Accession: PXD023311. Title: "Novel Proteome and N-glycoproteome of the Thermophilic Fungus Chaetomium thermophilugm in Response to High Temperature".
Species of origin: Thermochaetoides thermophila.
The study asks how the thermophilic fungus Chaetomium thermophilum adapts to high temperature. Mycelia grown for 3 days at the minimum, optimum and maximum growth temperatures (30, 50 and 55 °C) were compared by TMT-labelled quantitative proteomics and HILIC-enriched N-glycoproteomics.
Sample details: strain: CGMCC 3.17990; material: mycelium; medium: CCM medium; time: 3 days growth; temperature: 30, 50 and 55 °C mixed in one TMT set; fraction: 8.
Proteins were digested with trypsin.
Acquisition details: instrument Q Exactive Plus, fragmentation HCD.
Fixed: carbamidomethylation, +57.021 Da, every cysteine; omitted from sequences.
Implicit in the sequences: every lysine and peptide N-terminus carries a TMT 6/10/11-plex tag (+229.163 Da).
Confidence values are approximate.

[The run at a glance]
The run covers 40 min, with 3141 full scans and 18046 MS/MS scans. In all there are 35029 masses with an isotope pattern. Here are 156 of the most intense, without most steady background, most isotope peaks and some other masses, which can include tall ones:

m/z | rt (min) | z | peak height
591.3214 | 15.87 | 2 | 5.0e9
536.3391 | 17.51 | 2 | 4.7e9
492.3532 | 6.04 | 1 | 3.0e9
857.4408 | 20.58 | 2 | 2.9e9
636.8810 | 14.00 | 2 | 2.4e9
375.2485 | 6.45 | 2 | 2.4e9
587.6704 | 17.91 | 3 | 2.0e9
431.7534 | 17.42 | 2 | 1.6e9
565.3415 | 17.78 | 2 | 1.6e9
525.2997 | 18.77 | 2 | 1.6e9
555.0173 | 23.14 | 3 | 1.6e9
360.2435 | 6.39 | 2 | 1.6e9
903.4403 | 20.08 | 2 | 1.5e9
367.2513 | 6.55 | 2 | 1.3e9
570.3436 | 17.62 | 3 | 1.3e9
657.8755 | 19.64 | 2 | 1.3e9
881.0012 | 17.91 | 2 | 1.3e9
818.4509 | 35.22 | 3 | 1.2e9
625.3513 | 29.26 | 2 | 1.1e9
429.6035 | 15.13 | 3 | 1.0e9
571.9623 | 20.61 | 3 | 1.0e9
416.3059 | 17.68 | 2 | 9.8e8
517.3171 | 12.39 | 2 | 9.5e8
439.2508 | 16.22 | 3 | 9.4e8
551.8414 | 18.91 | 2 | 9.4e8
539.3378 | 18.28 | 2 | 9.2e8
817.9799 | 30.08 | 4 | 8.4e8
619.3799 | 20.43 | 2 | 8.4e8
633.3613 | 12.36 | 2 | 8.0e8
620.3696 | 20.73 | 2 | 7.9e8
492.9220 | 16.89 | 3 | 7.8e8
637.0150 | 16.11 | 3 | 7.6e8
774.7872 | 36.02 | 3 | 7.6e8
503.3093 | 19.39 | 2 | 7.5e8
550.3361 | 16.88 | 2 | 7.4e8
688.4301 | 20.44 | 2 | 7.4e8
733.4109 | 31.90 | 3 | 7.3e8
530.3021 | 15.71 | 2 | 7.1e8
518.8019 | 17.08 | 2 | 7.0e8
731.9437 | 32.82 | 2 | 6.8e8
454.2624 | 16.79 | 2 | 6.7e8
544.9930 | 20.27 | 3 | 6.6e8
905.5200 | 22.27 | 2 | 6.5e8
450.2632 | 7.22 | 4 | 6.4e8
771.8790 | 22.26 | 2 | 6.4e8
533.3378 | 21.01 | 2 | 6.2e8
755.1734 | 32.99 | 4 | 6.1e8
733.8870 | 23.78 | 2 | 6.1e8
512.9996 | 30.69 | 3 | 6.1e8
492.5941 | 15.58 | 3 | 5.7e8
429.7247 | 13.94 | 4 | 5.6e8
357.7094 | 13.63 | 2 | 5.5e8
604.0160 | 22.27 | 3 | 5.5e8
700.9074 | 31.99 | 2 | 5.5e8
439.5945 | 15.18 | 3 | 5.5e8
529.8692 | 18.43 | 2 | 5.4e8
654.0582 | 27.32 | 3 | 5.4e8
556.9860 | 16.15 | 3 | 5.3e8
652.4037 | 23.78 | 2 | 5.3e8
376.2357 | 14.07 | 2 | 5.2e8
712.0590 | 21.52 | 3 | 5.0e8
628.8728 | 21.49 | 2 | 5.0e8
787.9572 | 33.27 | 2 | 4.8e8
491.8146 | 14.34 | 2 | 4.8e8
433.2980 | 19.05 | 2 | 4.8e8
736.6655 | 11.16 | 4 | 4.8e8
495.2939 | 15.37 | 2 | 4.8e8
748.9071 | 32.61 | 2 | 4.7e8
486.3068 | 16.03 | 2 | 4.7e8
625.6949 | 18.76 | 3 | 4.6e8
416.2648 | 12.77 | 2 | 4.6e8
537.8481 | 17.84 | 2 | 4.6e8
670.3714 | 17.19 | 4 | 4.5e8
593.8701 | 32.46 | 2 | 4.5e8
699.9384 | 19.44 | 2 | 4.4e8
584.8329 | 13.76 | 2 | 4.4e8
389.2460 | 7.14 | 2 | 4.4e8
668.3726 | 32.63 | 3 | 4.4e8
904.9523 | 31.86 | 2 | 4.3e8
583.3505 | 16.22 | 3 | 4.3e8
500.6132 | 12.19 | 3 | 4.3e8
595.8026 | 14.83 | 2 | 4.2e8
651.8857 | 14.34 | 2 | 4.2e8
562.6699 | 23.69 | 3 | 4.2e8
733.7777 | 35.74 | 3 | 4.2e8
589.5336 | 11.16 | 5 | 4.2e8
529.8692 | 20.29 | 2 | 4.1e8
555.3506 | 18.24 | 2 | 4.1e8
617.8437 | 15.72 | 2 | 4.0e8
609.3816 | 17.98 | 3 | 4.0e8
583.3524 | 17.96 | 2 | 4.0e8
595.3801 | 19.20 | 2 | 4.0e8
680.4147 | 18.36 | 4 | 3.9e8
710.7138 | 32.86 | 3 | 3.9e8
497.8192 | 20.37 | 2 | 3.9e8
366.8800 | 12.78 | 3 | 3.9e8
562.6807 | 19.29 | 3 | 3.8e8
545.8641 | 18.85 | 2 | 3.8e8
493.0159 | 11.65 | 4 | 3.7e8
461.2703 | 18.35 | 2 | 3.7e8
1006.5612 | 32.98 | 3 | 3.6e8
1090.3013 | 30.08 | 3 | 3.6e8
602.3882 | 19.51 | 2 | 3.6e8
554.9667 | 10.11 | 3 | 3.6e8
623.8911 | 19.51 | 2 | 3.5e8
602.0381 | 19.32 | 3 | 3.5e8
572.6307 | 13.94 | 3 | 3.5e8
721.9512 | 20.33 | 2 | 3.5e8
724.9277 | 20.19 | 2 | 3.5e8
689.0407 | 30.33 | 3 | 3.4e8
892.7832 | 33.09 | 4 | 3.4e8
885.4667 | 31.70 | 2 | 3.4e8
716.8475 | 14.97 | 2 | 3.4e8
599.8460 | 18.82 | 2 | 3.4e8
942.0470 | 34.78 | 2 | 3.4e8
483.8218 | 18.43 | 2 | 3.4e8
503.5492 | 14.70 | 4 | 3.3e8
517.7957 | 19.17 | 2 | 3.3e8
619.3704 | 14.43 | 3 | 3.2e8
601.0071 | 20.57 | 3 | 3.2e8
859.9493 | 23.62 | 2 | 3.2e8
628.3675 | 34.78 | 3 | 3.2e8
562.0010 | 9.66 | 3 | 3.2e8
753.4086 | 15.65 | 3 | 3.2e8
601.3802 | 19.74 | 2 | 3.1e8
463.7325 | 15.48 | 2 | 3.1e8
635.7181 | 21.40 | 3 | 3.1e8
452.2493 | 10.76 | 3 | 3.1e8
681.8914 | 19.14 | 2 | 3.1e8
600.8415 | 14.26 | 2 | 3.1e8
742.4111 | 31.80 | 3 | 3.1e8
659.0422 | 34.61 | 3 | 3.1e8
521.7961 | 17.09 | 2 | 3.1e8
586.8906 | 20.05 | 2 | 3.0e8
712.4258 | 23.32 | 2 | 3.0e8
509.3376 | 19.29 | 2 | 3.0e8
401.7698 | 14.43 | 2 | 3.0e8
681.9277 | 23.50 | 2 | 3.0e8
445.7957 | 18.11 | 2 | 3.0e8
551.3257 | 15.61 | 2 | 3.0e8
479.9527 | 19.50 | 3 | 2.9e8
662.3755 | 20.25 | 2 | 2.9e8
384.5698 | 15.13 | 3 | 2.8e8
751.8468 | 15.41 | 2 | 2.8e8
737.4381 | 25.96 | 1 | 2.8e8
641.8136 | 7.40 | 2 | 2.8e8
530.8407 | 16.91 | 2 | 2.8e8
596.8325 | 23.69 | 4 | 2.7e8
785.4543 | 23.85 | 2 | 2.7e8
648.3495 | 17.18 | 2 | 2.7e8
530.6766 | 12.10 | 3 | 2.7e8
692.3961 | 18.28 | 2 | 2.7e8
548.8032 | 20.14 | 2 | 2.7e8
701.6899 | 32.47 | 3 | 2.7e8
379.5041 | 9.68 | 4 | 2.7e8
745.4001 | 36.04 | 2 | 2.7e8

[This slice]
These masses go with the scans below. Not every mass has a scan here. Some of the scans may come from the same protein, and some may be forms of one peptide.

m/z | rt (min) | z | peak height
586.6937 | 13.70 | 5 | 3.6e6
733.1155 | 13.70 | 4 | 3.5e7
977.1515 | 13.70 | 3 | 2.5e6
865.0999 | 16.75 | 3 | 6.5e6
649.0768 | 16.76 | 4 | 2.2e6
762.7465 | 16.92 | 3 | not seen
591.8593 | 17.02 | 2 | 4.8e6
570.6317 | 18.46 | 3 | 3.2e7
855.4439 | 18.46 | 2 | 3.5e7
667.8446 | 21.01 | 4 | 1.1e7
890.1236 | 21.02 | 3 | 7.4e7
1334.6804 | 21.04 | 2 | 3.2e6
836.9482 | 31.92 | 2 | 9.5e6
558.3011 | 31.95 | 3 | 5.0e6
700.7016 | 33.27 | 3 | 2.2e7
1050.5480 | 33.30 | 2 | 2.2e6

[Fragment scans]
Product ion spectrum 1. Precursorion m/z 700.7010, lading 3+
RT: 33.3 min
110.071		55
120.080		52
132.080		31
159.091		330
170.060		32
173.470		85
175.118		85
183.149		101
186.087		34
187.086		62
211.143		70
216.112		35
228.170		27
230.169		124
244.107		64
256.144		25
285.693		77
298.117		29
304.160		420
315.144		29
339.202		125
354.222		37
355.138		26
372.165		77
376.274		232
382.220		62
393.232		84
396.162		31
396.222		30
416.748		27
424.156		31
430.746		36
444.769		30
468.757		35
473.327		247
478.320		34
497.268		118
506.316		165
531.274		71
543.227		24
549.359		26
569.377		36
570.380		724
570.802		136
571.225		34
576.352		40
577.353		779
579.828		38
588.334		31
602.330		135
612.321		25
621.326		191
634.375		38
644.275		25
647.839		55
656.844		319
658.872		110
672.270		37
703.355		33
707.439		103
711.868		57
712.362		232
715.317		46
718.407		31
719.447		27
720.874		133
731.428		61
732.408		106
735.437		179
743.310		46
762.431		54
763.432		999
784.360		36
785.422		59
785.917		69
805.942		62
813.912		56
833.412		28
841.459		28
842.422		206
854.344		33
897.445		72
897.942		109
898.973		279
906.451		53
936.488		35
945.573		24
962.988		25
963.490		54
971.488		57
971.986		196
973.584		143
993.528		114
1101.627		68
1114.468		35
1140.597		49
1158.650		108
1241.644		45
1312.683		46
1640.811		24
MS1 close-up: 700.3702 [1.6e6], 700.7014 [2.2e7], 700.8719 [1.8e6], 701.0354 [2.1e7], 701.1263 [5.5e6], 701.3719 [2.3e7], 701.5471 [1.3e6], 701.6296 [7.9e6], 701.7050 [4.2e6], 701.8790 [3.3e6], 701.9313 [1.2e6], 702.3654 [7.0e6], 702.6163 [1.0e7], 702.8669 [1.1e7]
Marked peaks: 120.080 Imm-F | 159.091 Imm-W | 175.118 y1 | 230.169 tag ion | 304.160 y2 | 444.769 b3++ | 531.274 b2 | 602.330 b5++ | 658.872 b6++ | 732.408 b7++ | 784.360 y6 | 785.422 y10++ | 785.917 y10++ M+1 | 805.942 b8++ | 841.459 b9++ | 897.445 y7 | 898.973 b10++ | 963.490 b11++
First choice: WDKWEIFFADER
Certainty: 99%
Close rivals: nothing close
From: 6-phosphogluconolactonase (CTHT_0025400, G0S5Y8, Chaetomium thermophilum)

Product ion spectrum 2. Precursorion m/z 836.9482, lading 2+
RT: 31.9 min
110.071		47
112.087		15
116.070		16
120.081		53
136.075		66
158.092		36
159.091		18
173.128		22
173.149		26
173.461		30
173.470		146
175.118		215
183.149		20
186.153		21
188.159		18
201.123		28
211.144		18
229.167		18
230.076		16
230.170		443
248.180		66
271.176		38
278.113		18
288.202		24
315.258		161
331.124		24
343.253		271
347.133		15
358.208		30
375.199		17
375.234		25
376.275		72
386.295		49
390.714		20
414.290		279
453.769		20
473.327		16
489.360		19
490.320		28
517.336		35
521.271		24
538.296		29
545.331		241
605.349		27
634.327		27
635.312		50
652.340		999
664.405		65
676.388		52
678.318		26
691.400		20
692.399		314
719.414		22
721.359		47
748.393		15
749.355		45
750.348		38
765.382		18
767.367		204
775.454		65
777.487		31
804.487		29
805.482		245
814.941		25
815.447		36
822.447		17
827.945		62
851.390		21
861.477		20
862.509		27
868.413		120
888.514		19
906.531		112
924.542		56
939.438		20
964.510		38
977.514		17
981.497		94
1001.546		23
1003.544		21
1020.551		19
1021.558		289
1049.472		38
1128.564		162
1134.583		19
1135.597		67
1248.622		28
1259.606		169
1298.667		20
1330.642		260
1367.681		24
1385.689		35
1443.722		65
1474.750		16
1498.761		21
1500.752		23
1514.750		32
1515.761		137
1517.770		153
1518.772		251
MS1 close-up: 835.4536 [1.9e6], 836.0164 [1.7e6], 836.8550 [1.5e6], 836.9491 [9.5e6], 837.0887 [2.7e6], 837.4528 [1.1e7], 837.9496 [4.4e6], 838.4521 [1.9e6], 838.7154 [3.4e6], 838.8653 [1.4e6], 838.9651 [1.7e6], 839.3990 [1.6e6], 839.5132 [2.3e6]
Marked peaks: 112.087 Imm-R-NH3 | 120.081 Imm-F | 136.075 Imm-Y | 158.092 y1-NH3 | 173.128 int. SI-CO | 175.118 y1 | 201.123 int. SI | 230.076 int. N[+0.9840]N | 230.170 tag ion | 271.176 y2-NH3 | 278.113 int. NY | 288.202 y2 | 315.258 a1 | 331.124 int. TN[+0.9840]N | 343.253 b1 | 358.208 y3-NH3 | 375.234 y3 | 386.295 a2 | 414.290 b2 | 517.336 a3 | 521.271 y4-NH3 | 538.296 y4 | 545.331 b3 | 634.327 y5-H2O | 635.312 y5-NH3 | 652.340 y5 | 664.405 a4 | 692.399 b4 | 749.355 y6-H2O | 767.367 y6 | 777.487 a5 | 805.482 b5 | 827.945 precursor-H2O++ | 851.390 y7-NH3 | 868.413 y7 | 888.514 b6-H2O | 906.531 b6 | 981.497 y8 | 1003.544 b7-H2O | 1021.558 b7 | 1128.564 y9 | 1135.597 b8 | 1259.606 y10 | 1298.667 b9 | 1330.642 y11 | 1367.681 b10-H2O | 1385.689 b10
First choice: LAMFITN[+0.9840]NYSIR
Certainty: 99%
Close rivals: nothing close
From: Probable lysine--tRNA ligase, cytoplasmic (CTHT_0044380, G0S934, Chaetomium thermophilum)

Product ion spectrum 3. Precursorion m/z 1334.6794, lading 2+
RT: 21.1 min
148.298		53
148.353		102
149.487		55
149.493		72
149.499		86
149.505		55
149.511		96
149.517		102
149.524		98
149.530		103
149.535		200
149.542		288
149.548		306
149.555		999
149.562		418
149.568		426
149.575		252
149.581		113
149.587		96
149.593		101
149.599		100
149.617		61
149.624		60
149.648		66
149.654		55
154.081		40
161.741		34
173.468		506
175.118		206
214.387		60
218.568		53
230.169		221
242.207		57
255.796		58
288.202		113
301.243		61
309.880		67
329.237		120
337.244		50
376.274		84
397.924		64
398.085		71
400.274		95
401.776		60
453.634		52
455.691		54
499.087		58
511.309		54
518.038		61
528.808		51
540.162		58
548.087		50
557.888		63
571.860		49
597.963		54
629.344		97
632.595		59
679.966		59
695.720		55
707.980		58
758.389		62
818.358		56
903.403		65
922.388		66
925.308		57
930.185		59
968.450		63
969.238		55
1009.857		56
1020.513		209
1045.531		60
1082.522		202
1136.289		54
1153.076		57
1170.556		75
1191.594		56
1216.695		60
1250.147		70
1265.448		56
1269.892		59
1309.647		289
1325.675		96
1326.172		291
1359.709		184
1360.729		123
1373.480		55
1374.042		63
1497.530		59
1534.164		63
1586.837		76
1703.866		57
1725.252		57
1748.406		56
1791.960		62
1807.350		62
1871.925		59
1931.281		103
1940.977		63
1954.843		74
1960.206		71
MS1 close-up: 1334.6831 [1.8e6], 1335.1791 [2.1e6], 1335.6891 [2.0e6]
Marked peaks: 175.118 y1 | 230.169 tag ion | 288.202 y2 | 301.243 a1 | 329.237 b1 | 400.274 b2 | 629.344 b5 | 758.389 b6 | 968.450 y7-NH3 | 1020.513 y14++ | 1082.522 y8 | 1170.556 y18++ | 1309.647 y10 | 1325.675 precursor-H2O++ | 1326.172 precursor-NH3++ | 1359.709 b9 | 1586.837 b11
First choice: VAGGDEEKDLNPNQYYEIR
Certainty: 90%
Close rivals: nothing close
From: Probable lysine--tRNA ligase, cytoplasmic (CTHT_0044380, G0S934, Chaetomium thermophilum)

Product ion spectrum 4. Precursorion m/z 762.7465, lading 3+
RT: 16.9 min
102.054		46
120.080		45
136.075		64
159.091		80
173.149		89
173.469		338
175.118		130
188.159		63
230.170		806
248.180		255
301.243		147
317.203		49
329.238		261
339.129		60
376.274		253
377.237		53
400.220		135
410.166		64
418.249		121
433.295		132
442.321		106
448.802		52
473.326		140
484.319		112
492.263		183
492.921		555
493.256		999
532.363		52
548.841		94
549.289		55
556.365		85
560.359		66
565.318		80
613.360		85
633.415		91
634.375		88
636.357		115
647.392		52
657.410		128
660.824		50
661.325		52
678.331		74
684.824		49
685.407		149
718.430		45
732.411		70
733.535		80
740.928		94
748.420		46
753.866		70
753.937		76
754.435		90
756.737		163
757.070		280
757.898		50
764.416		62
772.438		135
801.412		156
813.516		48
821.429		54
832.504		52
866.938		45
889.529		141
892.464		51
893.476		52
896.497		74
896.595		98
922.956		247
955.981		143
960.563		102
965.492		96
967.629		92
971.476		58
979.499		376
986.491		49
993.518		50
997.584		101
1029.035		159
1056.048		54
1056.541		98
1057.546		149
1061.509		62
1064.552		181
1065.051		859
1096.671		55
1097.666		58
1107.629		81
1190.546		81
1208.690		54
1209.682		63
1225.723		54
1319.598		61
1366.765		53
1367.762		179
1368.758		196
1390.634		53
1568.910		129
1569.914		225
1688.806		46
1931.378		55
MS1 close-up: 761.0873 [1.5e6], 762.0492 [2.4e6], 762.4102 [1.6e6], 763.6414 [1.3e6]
Marked peaks: 102.054 Imm-E | 136.075 Imm-Y | 230.170 tag ion | 301.243 a1 | 329.238 b1 | 376.274 y1 | 442.321 b2 | 448.802 y3++ | 484.319 y4++ | 548.841 y5++ | 556.365 b3 | 613.360 y6++ | 657.410 a4 | 685.407 b4 | 733.535 y2 | 754.435 b5-H2O | 756.737 precursor-H2O+++ | 757.070 precursor-NH3+++ | 757.898 y8++ | 772.438 b5 | 801.412 y9++ | 896.595 y3 | 922.956 y11++ | 955.981 b12++ | 967.629 y4 | 979.499 y12++ | 1061.509 b7 | 1096.671 y5 | 1097.666 y5 M+1 | 1190.546 b8 | 1208.690 y6-NH3 | 1225.723 y6 | 1319.598 b9 | 1390.634 b10
First choice: VLNESCEEEAYKK
Certainty: 99%
Close rivals: nothing close
From: 40S ribosomal protein S12 (CTHT_0070080, G0SHH9, Chaetomium thermophilum)

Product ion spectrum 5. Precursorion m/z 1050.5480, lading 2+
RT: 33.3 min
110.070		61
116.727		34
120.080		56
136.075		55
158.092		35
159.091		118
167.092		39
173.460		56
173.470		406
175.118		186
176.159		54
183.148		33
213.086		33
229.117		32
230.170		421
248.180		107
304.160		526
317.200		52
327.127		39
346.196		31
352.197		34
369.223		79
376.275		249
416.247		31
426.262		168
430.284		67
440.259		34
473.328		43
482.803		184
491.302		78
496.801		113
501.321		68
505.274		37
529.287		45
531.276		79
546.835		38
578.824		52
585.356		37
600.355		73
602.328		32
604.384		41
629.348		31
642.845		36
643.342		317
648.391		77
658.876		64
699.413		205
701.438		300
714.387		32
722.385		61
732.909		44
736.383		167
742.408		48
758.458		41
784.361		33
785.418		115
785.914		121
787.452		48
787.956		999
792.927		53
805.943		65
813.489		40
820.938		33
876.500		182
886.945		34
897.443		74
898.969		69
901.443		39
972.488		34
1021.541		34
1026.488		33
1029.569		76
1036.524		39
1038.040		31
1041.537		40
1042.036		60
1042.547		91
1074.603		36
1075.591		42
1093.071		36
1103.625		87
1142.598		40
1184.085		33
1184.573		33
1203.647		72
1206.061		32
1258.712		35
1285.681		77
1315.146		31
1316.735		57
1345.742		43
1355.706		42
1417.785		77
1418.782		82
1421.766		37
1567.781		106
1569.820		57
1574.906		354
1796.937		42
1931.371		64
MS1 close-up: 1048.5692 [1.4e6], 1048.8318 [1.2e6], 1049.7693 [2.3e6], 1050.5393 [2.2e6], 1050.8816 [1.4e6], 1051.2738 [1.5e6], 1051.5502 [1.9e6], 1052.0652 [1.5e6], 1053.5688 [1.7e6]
The same neutral mass as scan 1, in a different charge state and at about the same time. The peaks in common include that scan's b6++, b8++, b10++, y1, y2, y6, y7 and y10++.
Marked peaks: 120.080 Imm-F | 158.092 y1-NH3 | 159.091 Imm-W | 175.118 y1 | 230.170 tag ion | 304.160 y2 | 416.247 b1 | 531.276 b2 | 658.876 b6++ | 784.361 y6 | 785.418 y10++ | 785.914 y10++ M+1 | 805.943 b8++ | 897.443 y7 | 898.969 b10++ | 1026.488 y8 | 1041.537 precursor-H2O++ | 1042.036 precursor-NH3++ | 1042.547 precursor-NH3++ M+1 | 1074.603 b4 | 1203.647 b5 | 1316.735 b6 | 1569.820 y10 | 1796.937 b10
First choice: WDKWEIFFADER
Certainty: 99%
Close rivals: nothing close
From: 6-phosphogluconolactonase (CTHT_0025400, G0S5Y8, Chaetomium thermophilum)

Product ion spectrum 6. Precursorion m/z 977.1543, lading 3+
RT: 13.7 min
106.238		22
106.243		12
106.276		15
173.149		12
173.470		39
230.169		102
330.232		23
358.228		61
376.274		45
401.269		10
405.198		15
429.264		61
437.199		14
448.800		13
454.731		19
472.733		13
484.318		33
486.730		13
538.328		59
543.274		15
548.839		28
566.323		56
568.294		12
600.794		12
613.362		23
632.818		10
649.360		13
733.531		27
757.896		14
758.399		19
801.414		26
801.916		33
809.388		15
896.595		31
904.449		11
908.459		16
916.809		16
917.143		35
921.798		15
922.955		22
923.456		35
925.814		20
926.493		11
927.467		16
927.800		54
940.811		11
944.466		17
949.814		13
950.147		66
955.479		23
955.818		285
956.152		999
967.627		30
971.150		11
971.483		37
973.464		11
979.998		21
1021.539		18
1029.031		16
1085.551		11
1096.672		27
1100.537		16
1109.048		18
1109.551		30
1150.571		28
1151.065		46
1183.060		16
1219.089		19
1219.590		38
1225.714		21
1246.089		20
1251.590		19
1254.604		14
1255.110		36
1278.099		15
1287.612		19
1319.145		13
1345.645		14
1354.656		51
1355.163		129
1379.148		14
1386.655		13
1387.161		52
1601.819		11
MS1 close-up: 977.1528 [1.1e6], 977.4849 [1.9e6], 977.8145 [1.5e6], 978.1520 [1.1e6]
Against scan 4, this peptide measures about 643.22 Da heavier. Shared peaks include that scan's y4++, y5, y5++, y6, y6++, y8++, y9++ and y11++.
Marked peaks: 230.169 tag ion | 330.232 a1 | 358.228 b1 | 376.274 y1 | 401.269 a2 | 429.264 b2 | 437.199 b5++ | 448.800 y3++ | 484.318 y4++ | 486.730 b6++ | 538.328 a3 | 543.274 b7++ | 548.839 y5++ | 566.323 b3 | 613.362 y6++ | 649.360 b4-CH4SO | 733.531 y2 | 757.896 y8++ | 758.399 y8++ M+1 | 801.414 y9++ | 801.916 y9++ M+1 | 809.388 b5-CH4SO | 896.595 y3 | 908.459 b6-CH4SO | 922.955 y11++ | 923.456 y11++ M+1 | 955.818 precursor-CH4SO+++ | 967.627 y4 | 971.150 precursor-H2O+++ | 971.483 precursor-NH3+++ | 1021.539 b7-CH4SO | 1029.031 y13++ | 1096.672 y5 | 1100.537 y14-NH3++ | 1109.048 y14++ | 1109.551 y14++ M+1 | 1225.714 y6 | 1278.099 y17-NH3++ | 1601.819 y9
First choice: QAHM[+15.9949]CVLNESCEEEAYKK
Certainty: 99%
Close rivals: nothing close
From: 40S ribosomal protein S12 (CTHT_0070080, G0SHH9, Chaetomium thermophilum)

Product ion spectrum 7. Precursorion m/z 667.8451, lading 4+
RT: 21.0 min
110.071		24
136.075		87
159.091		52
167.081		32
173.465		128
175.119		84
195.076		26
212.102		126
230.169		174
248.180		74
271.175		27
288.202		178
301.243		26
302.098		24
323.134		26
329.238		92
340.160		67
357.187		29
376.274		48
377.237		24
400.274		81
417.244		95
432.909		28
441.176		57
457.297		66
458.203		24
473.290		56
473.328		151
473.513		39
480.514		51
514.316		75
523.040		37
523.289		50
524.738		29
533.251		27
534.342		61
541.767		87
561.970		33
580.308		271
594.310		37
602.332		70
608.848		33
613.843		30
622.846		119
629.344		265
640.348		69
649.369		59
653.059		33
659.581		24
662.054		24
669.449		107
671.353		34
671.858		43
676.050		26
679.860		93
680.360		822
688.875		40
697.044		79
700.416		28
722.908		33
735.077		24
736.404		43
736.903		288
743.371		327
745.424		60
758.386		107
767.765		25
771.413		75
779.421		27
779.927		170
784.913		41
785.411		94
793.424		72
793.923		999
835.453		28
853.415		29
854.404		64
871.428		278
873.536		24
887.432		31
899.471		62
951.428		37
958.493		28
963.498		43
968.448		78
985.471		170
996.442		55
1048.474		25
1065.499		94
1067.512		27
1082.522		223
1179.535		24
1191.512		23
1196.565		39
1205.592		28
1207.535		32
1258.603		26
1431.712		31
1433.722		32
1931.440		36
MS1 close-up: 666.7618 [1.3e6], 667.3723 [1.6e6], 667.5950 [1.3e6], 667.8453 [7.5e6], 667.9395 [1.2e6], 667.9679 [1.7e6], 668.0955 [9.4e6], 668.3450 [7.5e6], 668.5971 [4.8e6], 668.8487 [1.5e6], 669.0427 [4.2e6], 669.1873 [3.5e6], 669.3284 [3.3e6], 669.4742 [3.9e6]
Same neutral mass as scan 3, at another charge and at about the same time. The peaks in common include scan 3's b1, b2, b5, b6, y1, y2 and y8.
Marked peaks: 136.075 Imm-Y | 175.119 y1 | 212.102 int. NP | 230.169 tag ion | 271.175 y2-NH3 | 288.202 y2 | 301.243 a1 | 302.098 int. GDE | 329.238 b1 | 340.160 int. PNQ | 400.274 b2 | 417.244 y3 | 457.297 b3 | 473.290 int. KD | 514.316 b4 | 533.251 y8-NH3++ | 541.767 y8++ | 580.308 y4 | 602.332 int. EKD | 613.843 b8-H2O++ | 622.846 b8++ | 629.344 b5 | 671.353 b9-H2O++ | 671.858 b9-H2O++ M+1 | 680.360 b9++ | 700.416 int. KDLN | 736.903 b10++ | 743.371 y5 | 758.386 b6 | 784.913 b11-H2O++ | 785.411 b11-NH3++ | 793.923 b11++ | 853.415 y6-H2O | 854.404 y6-NH3 | 871.428 y6 | 887.432 b7 | 899.471 b13++ | 963.498 b14++ | 968.448 y7-NH3 | 985.471 y7 | 1065.499 y8-NH3 | 1082.522 y8 | 1179.535 y9-NH3 | 1196.565 y9
First choice: VAGGDEEKDLNPNQYYEIR
Certainty: 99%
Close rivals: nothing close
From: Probable lysine--tRNA ligase, cytoplasmic (CTHT_0044380, G0S934, Chaetomium thermophilum)

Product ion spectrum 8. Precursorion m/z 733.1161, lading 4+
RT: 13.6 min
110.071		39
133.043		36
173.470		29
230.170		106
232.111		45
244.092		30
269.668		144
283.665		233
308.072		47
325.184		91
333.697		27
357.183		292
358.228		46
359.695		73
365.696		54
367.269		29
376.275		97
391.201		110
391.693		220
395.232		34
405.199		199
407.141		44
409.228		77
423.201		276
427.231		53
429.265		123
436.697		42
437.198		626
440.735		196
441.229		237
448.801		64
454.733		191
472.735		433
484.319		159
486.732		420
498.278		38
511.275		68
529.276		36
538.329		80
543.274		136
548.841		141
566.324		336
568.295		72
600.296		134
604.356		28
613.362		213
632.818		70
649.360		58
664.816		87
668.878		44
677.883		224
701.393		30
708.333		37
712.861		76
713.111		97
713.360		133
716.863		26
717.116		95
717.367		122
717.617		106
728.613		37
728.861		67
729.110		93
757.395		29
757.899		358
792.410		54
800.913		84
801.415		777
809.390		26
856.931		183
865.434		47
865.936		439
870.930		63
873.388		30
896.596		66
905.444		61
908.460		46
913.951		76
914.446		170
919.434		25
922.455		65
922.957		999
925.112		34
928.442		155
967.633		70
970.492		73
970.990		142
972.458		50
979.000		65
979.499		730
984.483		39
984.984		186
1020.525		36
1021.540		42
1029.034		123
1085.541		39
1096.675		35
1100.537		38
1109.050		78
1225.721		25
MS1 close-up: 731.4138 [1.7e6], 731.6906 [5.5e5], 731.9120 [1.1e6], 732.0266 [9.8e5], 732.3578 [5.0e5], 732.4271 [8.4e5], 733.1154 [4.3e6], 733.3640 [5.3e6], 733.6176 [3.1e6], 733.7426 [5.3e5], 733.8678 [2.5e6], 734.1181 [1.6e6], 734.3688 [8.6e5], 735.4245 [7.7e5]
Same neutral mass as scan 6, at another charge and at about the same time. The peaks in common include scan 6's y5++, y6, y6++, y8++, y9++, y11++, y13++ and y14++.
Marked peaks: 110.071 Imm-H | 133.043 Imm-C(cam) | 230.170 tag ion | 244.092 int. NE | 283.665 b3++ | 308.072 int. M[+15.9949]C | 357.183 b4++ | 358.228 b1 | 367.269 y2++ | 376.275 y1 | 407.141 int. M[+15.9949]CV | 429.265 b2 | 437.198 b5++ | 448.801 y3++ | 484.319 y4++ | 486.732 b6++ | 538.329 a3 | 543.274 b7++ | 548.841 y5++ | 566.324 b3 | 600.296 b8++ | 604.356 y6-H2O++ | 613.362 y6++ | 649.360 b4-CH4SO | 664.816 b9++ | 668.878 y7-H2O++ | 677.883 y7++ | 708.333 b10++ | 713.360 b4 | 717.116 precursor-CH4SO++++ | 717.367 precursor-CH4SO++++ M+1 | 717.617 precursor-CH4SO++++ M+2 | 728.613 precursor-H2O++++ | 728.861 precursor-NH3++++ | 729.110 precursor-NH3++++ M+1 | 757.899 y8++ | 792.410 y9-H2O++ | 801.415 y9++ | 809.390 b5-CH4SO | 856.931 y10-H2O++ | 865.936 y10++ | 873.388 b5 | 896.596 y3 | 908.460 b6-CH4SO | 913.951 y11-H2O++ | 914.446 y11-NH3++ | 922.957 y11++ | 967.633 y4 | 970.492 y12-H2O++ | 970.990 y12-NH3++ | 972.458 b6 | 979.499 y12++ | 1020.525 y13-NH3++ | 1021.540 b7-CH4SO | 1029.034 y13++ | 1085.541 b7 | 1096.675 y5 | 1100.537 y14-NH3++ | 1109.050 y14++ | 1225.721 y6
First choice: QAHM[+15.9949]CVLNESCEEEAYKK
Certainty: 99%
Close rivals: nothing close
From: 40S ribosomal protein S12 (CTHT_0070080, G0SHH9, Chaetomium thermophilum)

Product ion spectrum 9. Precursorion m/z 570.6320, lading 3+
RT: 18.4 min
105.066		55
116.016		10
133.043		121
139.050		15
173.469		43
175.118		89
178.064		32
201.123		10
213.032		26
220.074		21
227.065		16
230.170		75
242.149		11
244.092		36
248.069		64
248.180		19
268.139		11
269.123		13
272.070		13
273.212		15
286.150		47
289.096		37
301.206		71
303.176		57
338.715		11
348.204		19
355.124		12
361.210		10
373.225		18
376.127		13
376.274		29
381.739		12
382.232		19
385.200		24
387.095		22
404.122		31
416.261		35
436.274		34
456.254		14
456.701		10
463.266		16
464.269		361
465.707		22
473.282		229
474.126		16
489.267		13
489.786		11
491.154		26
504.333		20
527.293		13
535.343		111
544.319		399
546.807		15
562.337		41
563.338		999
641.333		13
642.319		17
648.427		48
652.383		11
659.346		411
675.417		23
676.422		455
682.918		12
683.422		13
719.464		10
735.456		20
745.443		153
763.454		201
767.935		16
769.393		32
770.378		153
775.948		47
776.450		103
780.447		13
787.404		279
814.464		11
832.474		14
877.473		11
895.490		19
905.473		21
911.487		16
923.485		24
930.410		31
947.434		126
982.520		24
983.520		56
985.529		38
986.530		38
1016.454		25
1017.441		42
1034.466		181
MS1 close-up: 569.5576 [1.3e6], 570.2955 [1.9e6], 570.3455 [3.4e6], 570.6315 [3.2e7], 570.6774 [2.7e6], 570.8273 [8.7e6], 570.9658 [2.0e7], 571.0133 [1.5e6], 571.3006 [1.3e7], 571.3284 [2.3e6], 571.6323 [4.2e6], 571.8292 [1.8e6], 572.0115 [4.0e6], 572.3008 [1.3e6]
Marked peaks: 133.043 Imm-C(cam) | 175.118 y1 | 201.123 int. IS | 220.074 int. SC-CO | 230.170 tag ion | 242.149 int. LQ | 244.092 int. QD | 248.069 int. SC | 273.212 a1 | 286.150 y2-NH3 | 289.096 int. CQ | 301.206 b1 | 303.176 y2 | 376.127 int. SCQ | 385.200 y7-H2O++ | 404.122 int. CQD | 416.261 y3 | 436.274 a2 | 456.254 y4-NH3 | 464.269 b2 | 465.707 y8-NH3++ | 473.282 y4 | 491.154 int. SCQD | 527.293 y5-NH3 | 535.343 a3 | 544.319 y5 | 563.338 b3 | 641.333 y6-H2O | 642.319 y6-NH3 | 648.427 a4 | 659.346 y6 | 676.422 b4 | 735.456 a5 | 745.443 b5-H2O | 763.454 b5 | 769.393 y7-H2O | 770.378 y7-NH3 | 787.404 y7 | 895.490 a6 | 905.473 b6-H2O | 923.485 b6 | 930.410 y8-NH3 | 947.434 y8 | 1016.454 y9-H2O | 1017.441 y9-NH3 | 1034.466 y9
First choice: AYVISCQDAGLQR
Certainty: 99%
Close rivals: nothing close
From: 6-phosphogluconolactonase (CTHT_0025400, G0S5Y8, Chaetomium thermophilum)

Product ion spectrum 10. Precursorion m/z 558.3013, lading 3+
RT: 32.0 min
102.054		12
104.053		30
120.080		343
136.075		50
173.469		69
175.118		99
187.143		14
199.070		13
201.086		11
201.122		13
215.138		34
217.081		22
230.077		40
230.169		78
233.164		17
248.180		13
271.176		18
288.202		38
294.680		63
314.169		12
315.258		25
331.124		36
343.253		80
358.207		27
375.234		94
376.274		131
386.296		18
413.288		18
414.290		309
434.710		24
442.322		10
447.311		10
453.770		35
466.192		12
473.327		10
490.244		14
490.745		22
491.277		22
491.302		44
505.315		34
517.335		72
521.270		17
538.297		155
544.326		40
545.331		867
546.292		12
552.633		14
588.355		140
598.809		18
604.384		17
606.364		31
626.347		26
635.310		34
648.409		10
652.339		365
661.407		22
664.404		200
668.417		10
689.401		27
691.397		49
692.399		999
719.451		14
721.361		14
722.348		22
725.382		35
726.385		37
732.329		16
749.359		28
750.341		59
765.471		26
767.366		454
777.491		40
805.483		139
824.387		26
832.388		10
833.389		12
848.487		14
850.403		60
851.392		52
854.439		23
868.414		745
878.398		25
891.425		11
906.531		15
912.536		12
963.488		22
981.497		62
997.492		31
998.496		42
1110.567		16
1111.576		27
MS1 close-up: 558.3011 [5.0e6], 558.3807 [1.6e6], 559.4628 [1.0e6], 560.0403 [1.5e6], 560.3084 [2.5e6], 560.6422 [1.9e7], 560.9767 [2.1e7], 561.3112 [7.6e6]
The same neutral mass as scan 2, in a different charge state and at about the same time. Recurring here: that scan's y1, y2, y3, y4, y5, y6, y7 and y8.
Marked peaks: 104.053 Imm-M | 120.080 Imm-F | 136.075 Imm-Y | 175.118 y1 | 187.143 int. IT-CO | 199.070 int. TN[+0.9840]-H2O | 201.122 int. SI | 215.138 int. IT | 217.081 int. TN[+0.9840] | 230.077 int. N[+0.9840]N | 230.169 tag ion | 271.176 y2-NH3 | 288.202 y2 | 315.258 a1 | 331.124 int. TN[+0.9840]N | 343.253 b1 | 358.207 y3-NH3 | 375.234 y3 | 386.296 a2 | 414.290 b2 | 434.710 y7++ | 517.335 a3 | 521.270 y4-NH3 | 538.297 y4 | 545.331 b3 | 635.310 y5-NH3 | 652.339 y5 | 664.404 a4 | 692.399 b4 | 749.359 y6-H2O | 750.341 y6-NH3 | 767.366 y6 | 777.491 a5 | 805.483 b5 | 850.403 y7-H2O | 851.392 y7-NH3 | 868.414 y7 | 906.531 b6 | 963.488 y8-H2O | 981.497 y8
First choice: LAMFITN[+0.9840]NYSIR
Certainty: 98%
Close rivals: nothing close
From: Probable lysine--tRNA ligase, cytoplasmic (CTHT_0044380, G0S934, Chaetomium thermophilum)

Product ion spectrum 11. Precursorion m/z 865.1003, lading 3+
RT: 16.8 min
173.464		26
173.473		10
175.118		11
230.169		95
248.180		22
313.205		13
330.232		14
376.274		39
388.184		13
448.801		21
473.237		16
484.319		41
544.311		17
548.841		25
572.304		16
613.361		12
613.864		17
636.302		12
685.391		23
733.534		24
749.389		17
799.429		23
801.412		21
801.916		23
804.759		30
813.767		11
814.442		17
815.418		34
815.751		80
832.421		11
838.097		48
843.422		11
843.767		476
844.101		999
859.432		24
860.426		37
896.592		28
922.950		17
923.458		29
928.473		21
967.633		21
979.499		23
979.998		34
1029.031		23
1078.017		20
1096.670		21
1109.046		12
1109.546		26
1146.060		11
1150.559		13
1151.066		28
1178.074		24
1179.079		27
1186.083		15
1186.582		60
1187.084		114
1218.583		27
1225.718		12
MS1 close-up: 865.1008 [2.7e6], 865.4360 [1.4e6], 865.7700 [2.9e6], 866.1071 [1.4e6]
Against scan 8, the neutral mass is about 336.16 Da lighter. The peaks in common include that scan's y5++, y6, y6++, y9++, y11++, y12++, y13++ and y14++. Shifted by that mass: scan 8's b6 to 636.302 (b3 here), b7 to 749.389 (b4 here).
Marked peaks: 230.169 tag ion | 376.274 y1 | 448.801 y3++ | 473.237 b2-CH4SO | 484.319 y4++ | 548.841 y5++ | 572.304 b3-CH4SO | 613.361 y6++ | 613.864 y6++ M+1 | 636.302 b3 | 685.391 b4-CH4SO | 733.534 y2 | 749.389 b4 | 799.429 b5-CH4SO | 801.412 y9++ | 801.916 y9++ M+1 | 843.767 precursor-CH4SO+++ | 844.101 precursor-CH4SO+++ M+1 | 859.432 precursor-NH3+++ | 896.592 y3 | 922.950 y11++ | 923.458 y11++ M+1 | 928.473 b6-CH4SO | 967.633 y4 | 979.499 y12++ | 979.998 y12++ M+1 | 1029.031 y13++ | 1096.670 y5 | 1109.046 y14++ | 1109.546 y14++ M+1 | 1225.718 y6
First choice: M[+15.9949]CVLNESCEEEAYKK
Certainty: 90%
Close rivals: nothing close
From: 40S ribosomal protein S12 (CTHT_0070080, G0SHH9, Chaetomium thermophilum)

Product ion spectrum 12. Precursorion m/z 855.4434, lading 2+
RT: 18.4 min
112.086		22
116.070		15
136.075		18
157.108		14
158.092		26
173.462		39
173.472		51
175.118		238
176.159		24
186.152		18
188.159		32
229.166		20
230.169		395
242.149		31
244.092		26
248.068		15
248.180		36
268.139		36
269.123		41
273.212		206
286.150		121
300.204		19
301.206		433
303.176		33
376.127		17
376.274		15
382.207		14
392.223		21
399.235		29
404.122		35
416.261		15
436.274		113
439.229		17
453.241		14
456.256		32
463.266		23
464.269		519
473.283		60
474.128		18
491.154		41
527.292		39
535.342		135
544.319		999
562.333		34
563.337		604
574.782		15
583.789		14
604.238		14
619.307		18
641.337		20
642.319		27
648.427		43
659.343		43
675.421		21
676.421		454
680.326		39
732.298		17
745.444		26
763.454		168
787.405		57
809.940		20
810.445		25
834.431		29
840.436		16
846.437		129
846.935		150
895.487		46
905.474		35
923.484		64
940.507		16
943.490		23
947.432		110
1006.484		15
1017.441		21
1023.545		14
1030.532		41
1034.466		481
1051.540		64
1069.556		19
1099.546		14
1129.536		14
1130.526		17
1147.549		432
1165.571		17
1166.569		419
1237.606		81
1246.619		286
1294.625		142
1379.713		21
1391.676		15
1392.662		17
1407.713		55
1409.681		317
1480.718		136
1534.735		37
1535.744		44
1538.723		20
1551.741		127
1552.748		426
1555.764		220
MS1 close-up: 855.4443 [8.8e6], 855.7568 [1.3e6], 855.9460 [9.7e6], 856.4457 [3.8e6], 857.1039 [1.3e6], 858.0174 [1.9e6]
Same neutral mass as scan 9, in a different charge state and at about the same time. Recurring here: scan 9's y2, y3, y4, y5, y6, y7, y8 and y9.
Marked peaks: 112.086 Imm-R-NH3 | 136.075 Imm-Y | 157.108 y1-H2O | 158.092 y1-NH3 | 175.118 y1 | 230.169 tag ion | 242.149 int. LQ | 244.092 int. QD | 248.068 int. SC | 273.212 a1 | 286.150 y2-NH3 | 301.206 b1 | 303.176 y2 | 376.127 int. SCQ | 399.235 y3-NH3 | 404.122 int. CQD | 416.261 y3 | 436.274 a2 | 456.256 y4-NH3 | 464.269 b2 | 473.283 y4 | 491.154 int. SCQD | 527.292 y5-NH3 | 535.342 a3 | 544.319 y5 | 563.337 b3 | 641.337 y6-H2O | 642.319 y6-NH3 | 648.427 a4 | 659.343 y6 | 676.421 b4 | 745.444 b5-H2O | 763.454 b5 | 787.405 y7 | 846.437 precursor-H2O++ | 846.935 precursor-NH3++ | 895.487 a6 | 905.474 b6-H2O | 923.484 b6 | 947.432 y8 | 1017.441 y9-NH3 | 1023.545 a7 | 1034.466 y9 | 1051.540 b7 | 1129.536 y10-H2O | 1130.526 y10-NH3 | 1147.549 y10 | 1166.569 b8 | 1237.606 b9 | 1246.619 y11 | 1294.625 b10 | 1379.713 a11 | 1391.676 y12-H2O | 1392.662 y12-NH3 | 1407.713 b11 | 1409.681 y12
First choice: AYVISCQDAGLQR
Certainty: 99%
Close rivals: nothing close
From: 6-phosphogluconolactonase (CTHT_0025400, G0S5Y8, Chaetomium thermophilum)
Likely interfering peptide: GMFDSPAAVQQSSR (2+, m/z 855.43): 680.326 b4 | 943.490 y9 | 1006.484 b8 | 1030.532 y10

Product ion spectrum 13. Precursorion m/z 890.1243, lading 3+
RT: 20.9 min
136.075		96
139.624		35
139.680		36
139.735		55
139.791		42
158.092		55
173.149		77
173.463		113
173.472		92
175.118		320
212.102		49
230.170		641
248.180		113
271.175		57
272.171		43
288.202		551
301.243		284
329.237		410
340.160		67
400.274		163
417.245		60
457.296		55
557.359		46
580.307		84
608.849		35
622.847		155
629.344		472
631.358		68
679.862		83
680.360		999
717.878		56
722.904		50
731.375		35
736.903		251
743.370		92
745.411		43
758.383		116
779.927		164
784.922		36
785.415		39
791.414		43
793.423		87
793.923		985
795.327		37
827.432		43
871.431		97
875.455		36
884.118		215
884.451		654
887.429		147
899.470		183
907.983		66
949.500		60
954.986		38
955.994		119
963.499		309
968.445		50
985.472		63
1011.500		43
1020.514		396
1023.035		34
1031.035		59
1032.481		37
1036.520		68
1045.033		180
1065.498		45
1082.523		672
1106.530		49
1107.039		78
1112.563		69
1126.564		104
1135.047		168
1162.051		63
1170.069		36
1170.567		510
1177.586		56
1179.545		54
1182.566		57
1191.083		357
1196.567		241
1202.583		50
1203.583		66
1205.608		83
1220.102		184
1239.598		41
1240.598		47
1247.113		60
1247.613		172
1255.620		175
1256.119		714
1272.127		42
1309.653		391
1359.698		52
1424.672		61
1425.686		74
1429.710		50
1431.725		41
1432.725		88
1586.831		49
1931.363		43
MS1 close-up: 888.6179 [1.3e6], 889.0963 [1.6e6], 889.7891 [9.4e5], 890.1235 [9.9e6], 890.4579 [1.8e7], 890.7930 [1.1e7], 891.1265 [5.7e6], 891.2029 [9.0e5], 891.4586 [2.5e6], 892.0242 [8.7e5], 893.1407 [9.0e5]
Same neutral mass as scan 7, at another charge and at about the same time. The peaks in common include that scan's y2, y3, y4, y5, y6, y7, y8 and y9.
Marked peaks: 136.075 Imm-Y | 158.092 y1-NH3 | 175.118 y1 | 212.102 int. NP | 230.170 tag ion | 271.175 y2-NH3 | 288.202 y2 | 301.243 a1 | 329.237 b1 | 340.160 int. PNQ | 400.274 b2 | 417.245 y3 | 457.296 b3 | 580.307 y4 | 622.847 b8++ | 629.344 b5 | 680.360 b9++ | 731.375 int. DEEK | 736.903 b10++ | 743.370 y5 | 758.383 b6 | 784.922 b11-H2O++ | 785.415 b11-NH3++ | 793.923 b11++ | 795.327 int. PNQYYE | 871.431 y6 | 884.118 precursor-H2O+++ | 884.451 precursor-NH3+++ | 887.429 b7 | 899.470 b13++ | 954.986 b14-NH3++ | 955.994 y13++ | 963.499 b14++ | 968.445 y7-NH3 | 985.472 y7 | 1011.500 y14-H2O++ | 1020.514 y14++ | 1036.520 b15-NH3++ | 1045.033 b15++ | 1065.498 y8-NH3 | 1082.523 y8 | 1106.530 y16++ | 1107.039 y16++ M+1 | 1126.564 b16++ | 1135.047 y17++ | 1162.051 y18-NH3++ | 1170.567 y18++ | 1179.545 y9-NH3 | 1182.566 b17-NH3++ | 1191.083 b17++ | 1196.567 y9 | 1309.653 y10 | 1424.672 y11 | 1425.686 y11 M+1 | 1586.831 b11
First choice: VAGGDEEKDLNPNQYYEIR
Certainty: 99%
Close rivals: nothing close
From: Probable lysine--tRNA ligase, cytoplasmic (CTHT_0044380, G0S934, Chaetomium thermophilum)

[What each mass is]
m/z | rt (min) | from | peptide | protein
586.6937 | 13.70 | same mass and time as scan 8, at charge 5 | QAHM[+15.9949]CVLNESCEEEAYKK | 40S ribosomal protein S12 (G0SHH9)
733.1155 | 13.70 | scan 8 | QAHM[+15.9949]CVLNESCEEEAYKK | 40S ribosomal protein S12 (G0SHH9)
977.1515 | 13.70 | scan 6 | QAHM[+15.9949]CVLNESCEEEAYKK | 40S ribosomal protein S12 (G0SHH9)
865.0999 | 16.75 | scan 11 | M[+15.9949]CVLNESCEEEAYKK | 40S ribosomal protein S12 (G0SHH9)
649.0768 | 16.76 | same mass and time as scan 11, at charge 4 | M[+15.9949]CVLNESCEEEAYKK | 40S ribosomal protein S12 (G0SHH9)
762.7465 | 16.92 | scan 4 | VLNESCEEEAYKK | 40S ribosomal protein S12 (G0SHH9)
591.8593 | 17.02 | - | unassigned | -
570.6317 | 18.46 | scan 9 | AYVISCQDAGLQR | 6-phosphogluconolactonase (G0S5Y8)
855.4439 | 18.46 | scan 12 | AYVISCQDAGLQR | 6-phosphogluconolactonase (G0S5Y8)
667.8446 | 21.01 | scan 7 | VAGGDEEKDLNPNQYYEIR | Probable lysine--tRNA ligase, cytoplasmic (G0S934)
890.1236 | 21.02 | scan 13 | VAGGDEEKDLNPNQYYEIR | Probable lysine--tRNA ligase, cytoplasmic (G0S934)
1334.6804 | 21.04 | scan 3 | VAGGDEEKDLNPNQYYEIR | Probable lysine--tRNA ligase, cytoplasmic (G0S934)
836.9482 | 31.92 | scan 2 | LAMFITN[+0.9840]NYSIR | Probable lysine--tRNA ligase, cytoplasmic (G0S934)
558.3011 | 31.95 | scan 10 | LAMFITN[+0.9840]NYSIR | Probable lysine--tRNA ligase, cytoplasmic (G0S934)
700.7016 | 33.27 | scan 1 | WDKWEIFFADER | 6-phosphogluconolactonase (G0S5Y8)
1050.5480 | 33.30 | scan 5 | WDKWEIFFADER | 6-phosphogluconolactonase (G0S5Y8)

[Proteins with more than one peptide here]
- Scans 1, 5, 9 and 12: 2 peptides of 6-phosphogluconolactonase (CTHT_0025400, G0S5Y8, Chaetomium thermophilum). These scans cover residues 22-34 and 68-79 of its 261 residues.
- Scans 2, 3, 7, 10 and 13: 2 peptides of Probable lysine--tRNA ligase, cytoplasmic (CTHT_0044380, G0S934, Chaetomium thermophilum). These scans cover residues 75-93 and 571-582 of its 656 residues.
- Scans 4, 6, 8 and 11: 3 peptides of 40S ribosomal protein S12 (CTHT_0070080, G0SHH9, Chaetomium thermophilum). These scans cover residues 58-75 of its 144 residues.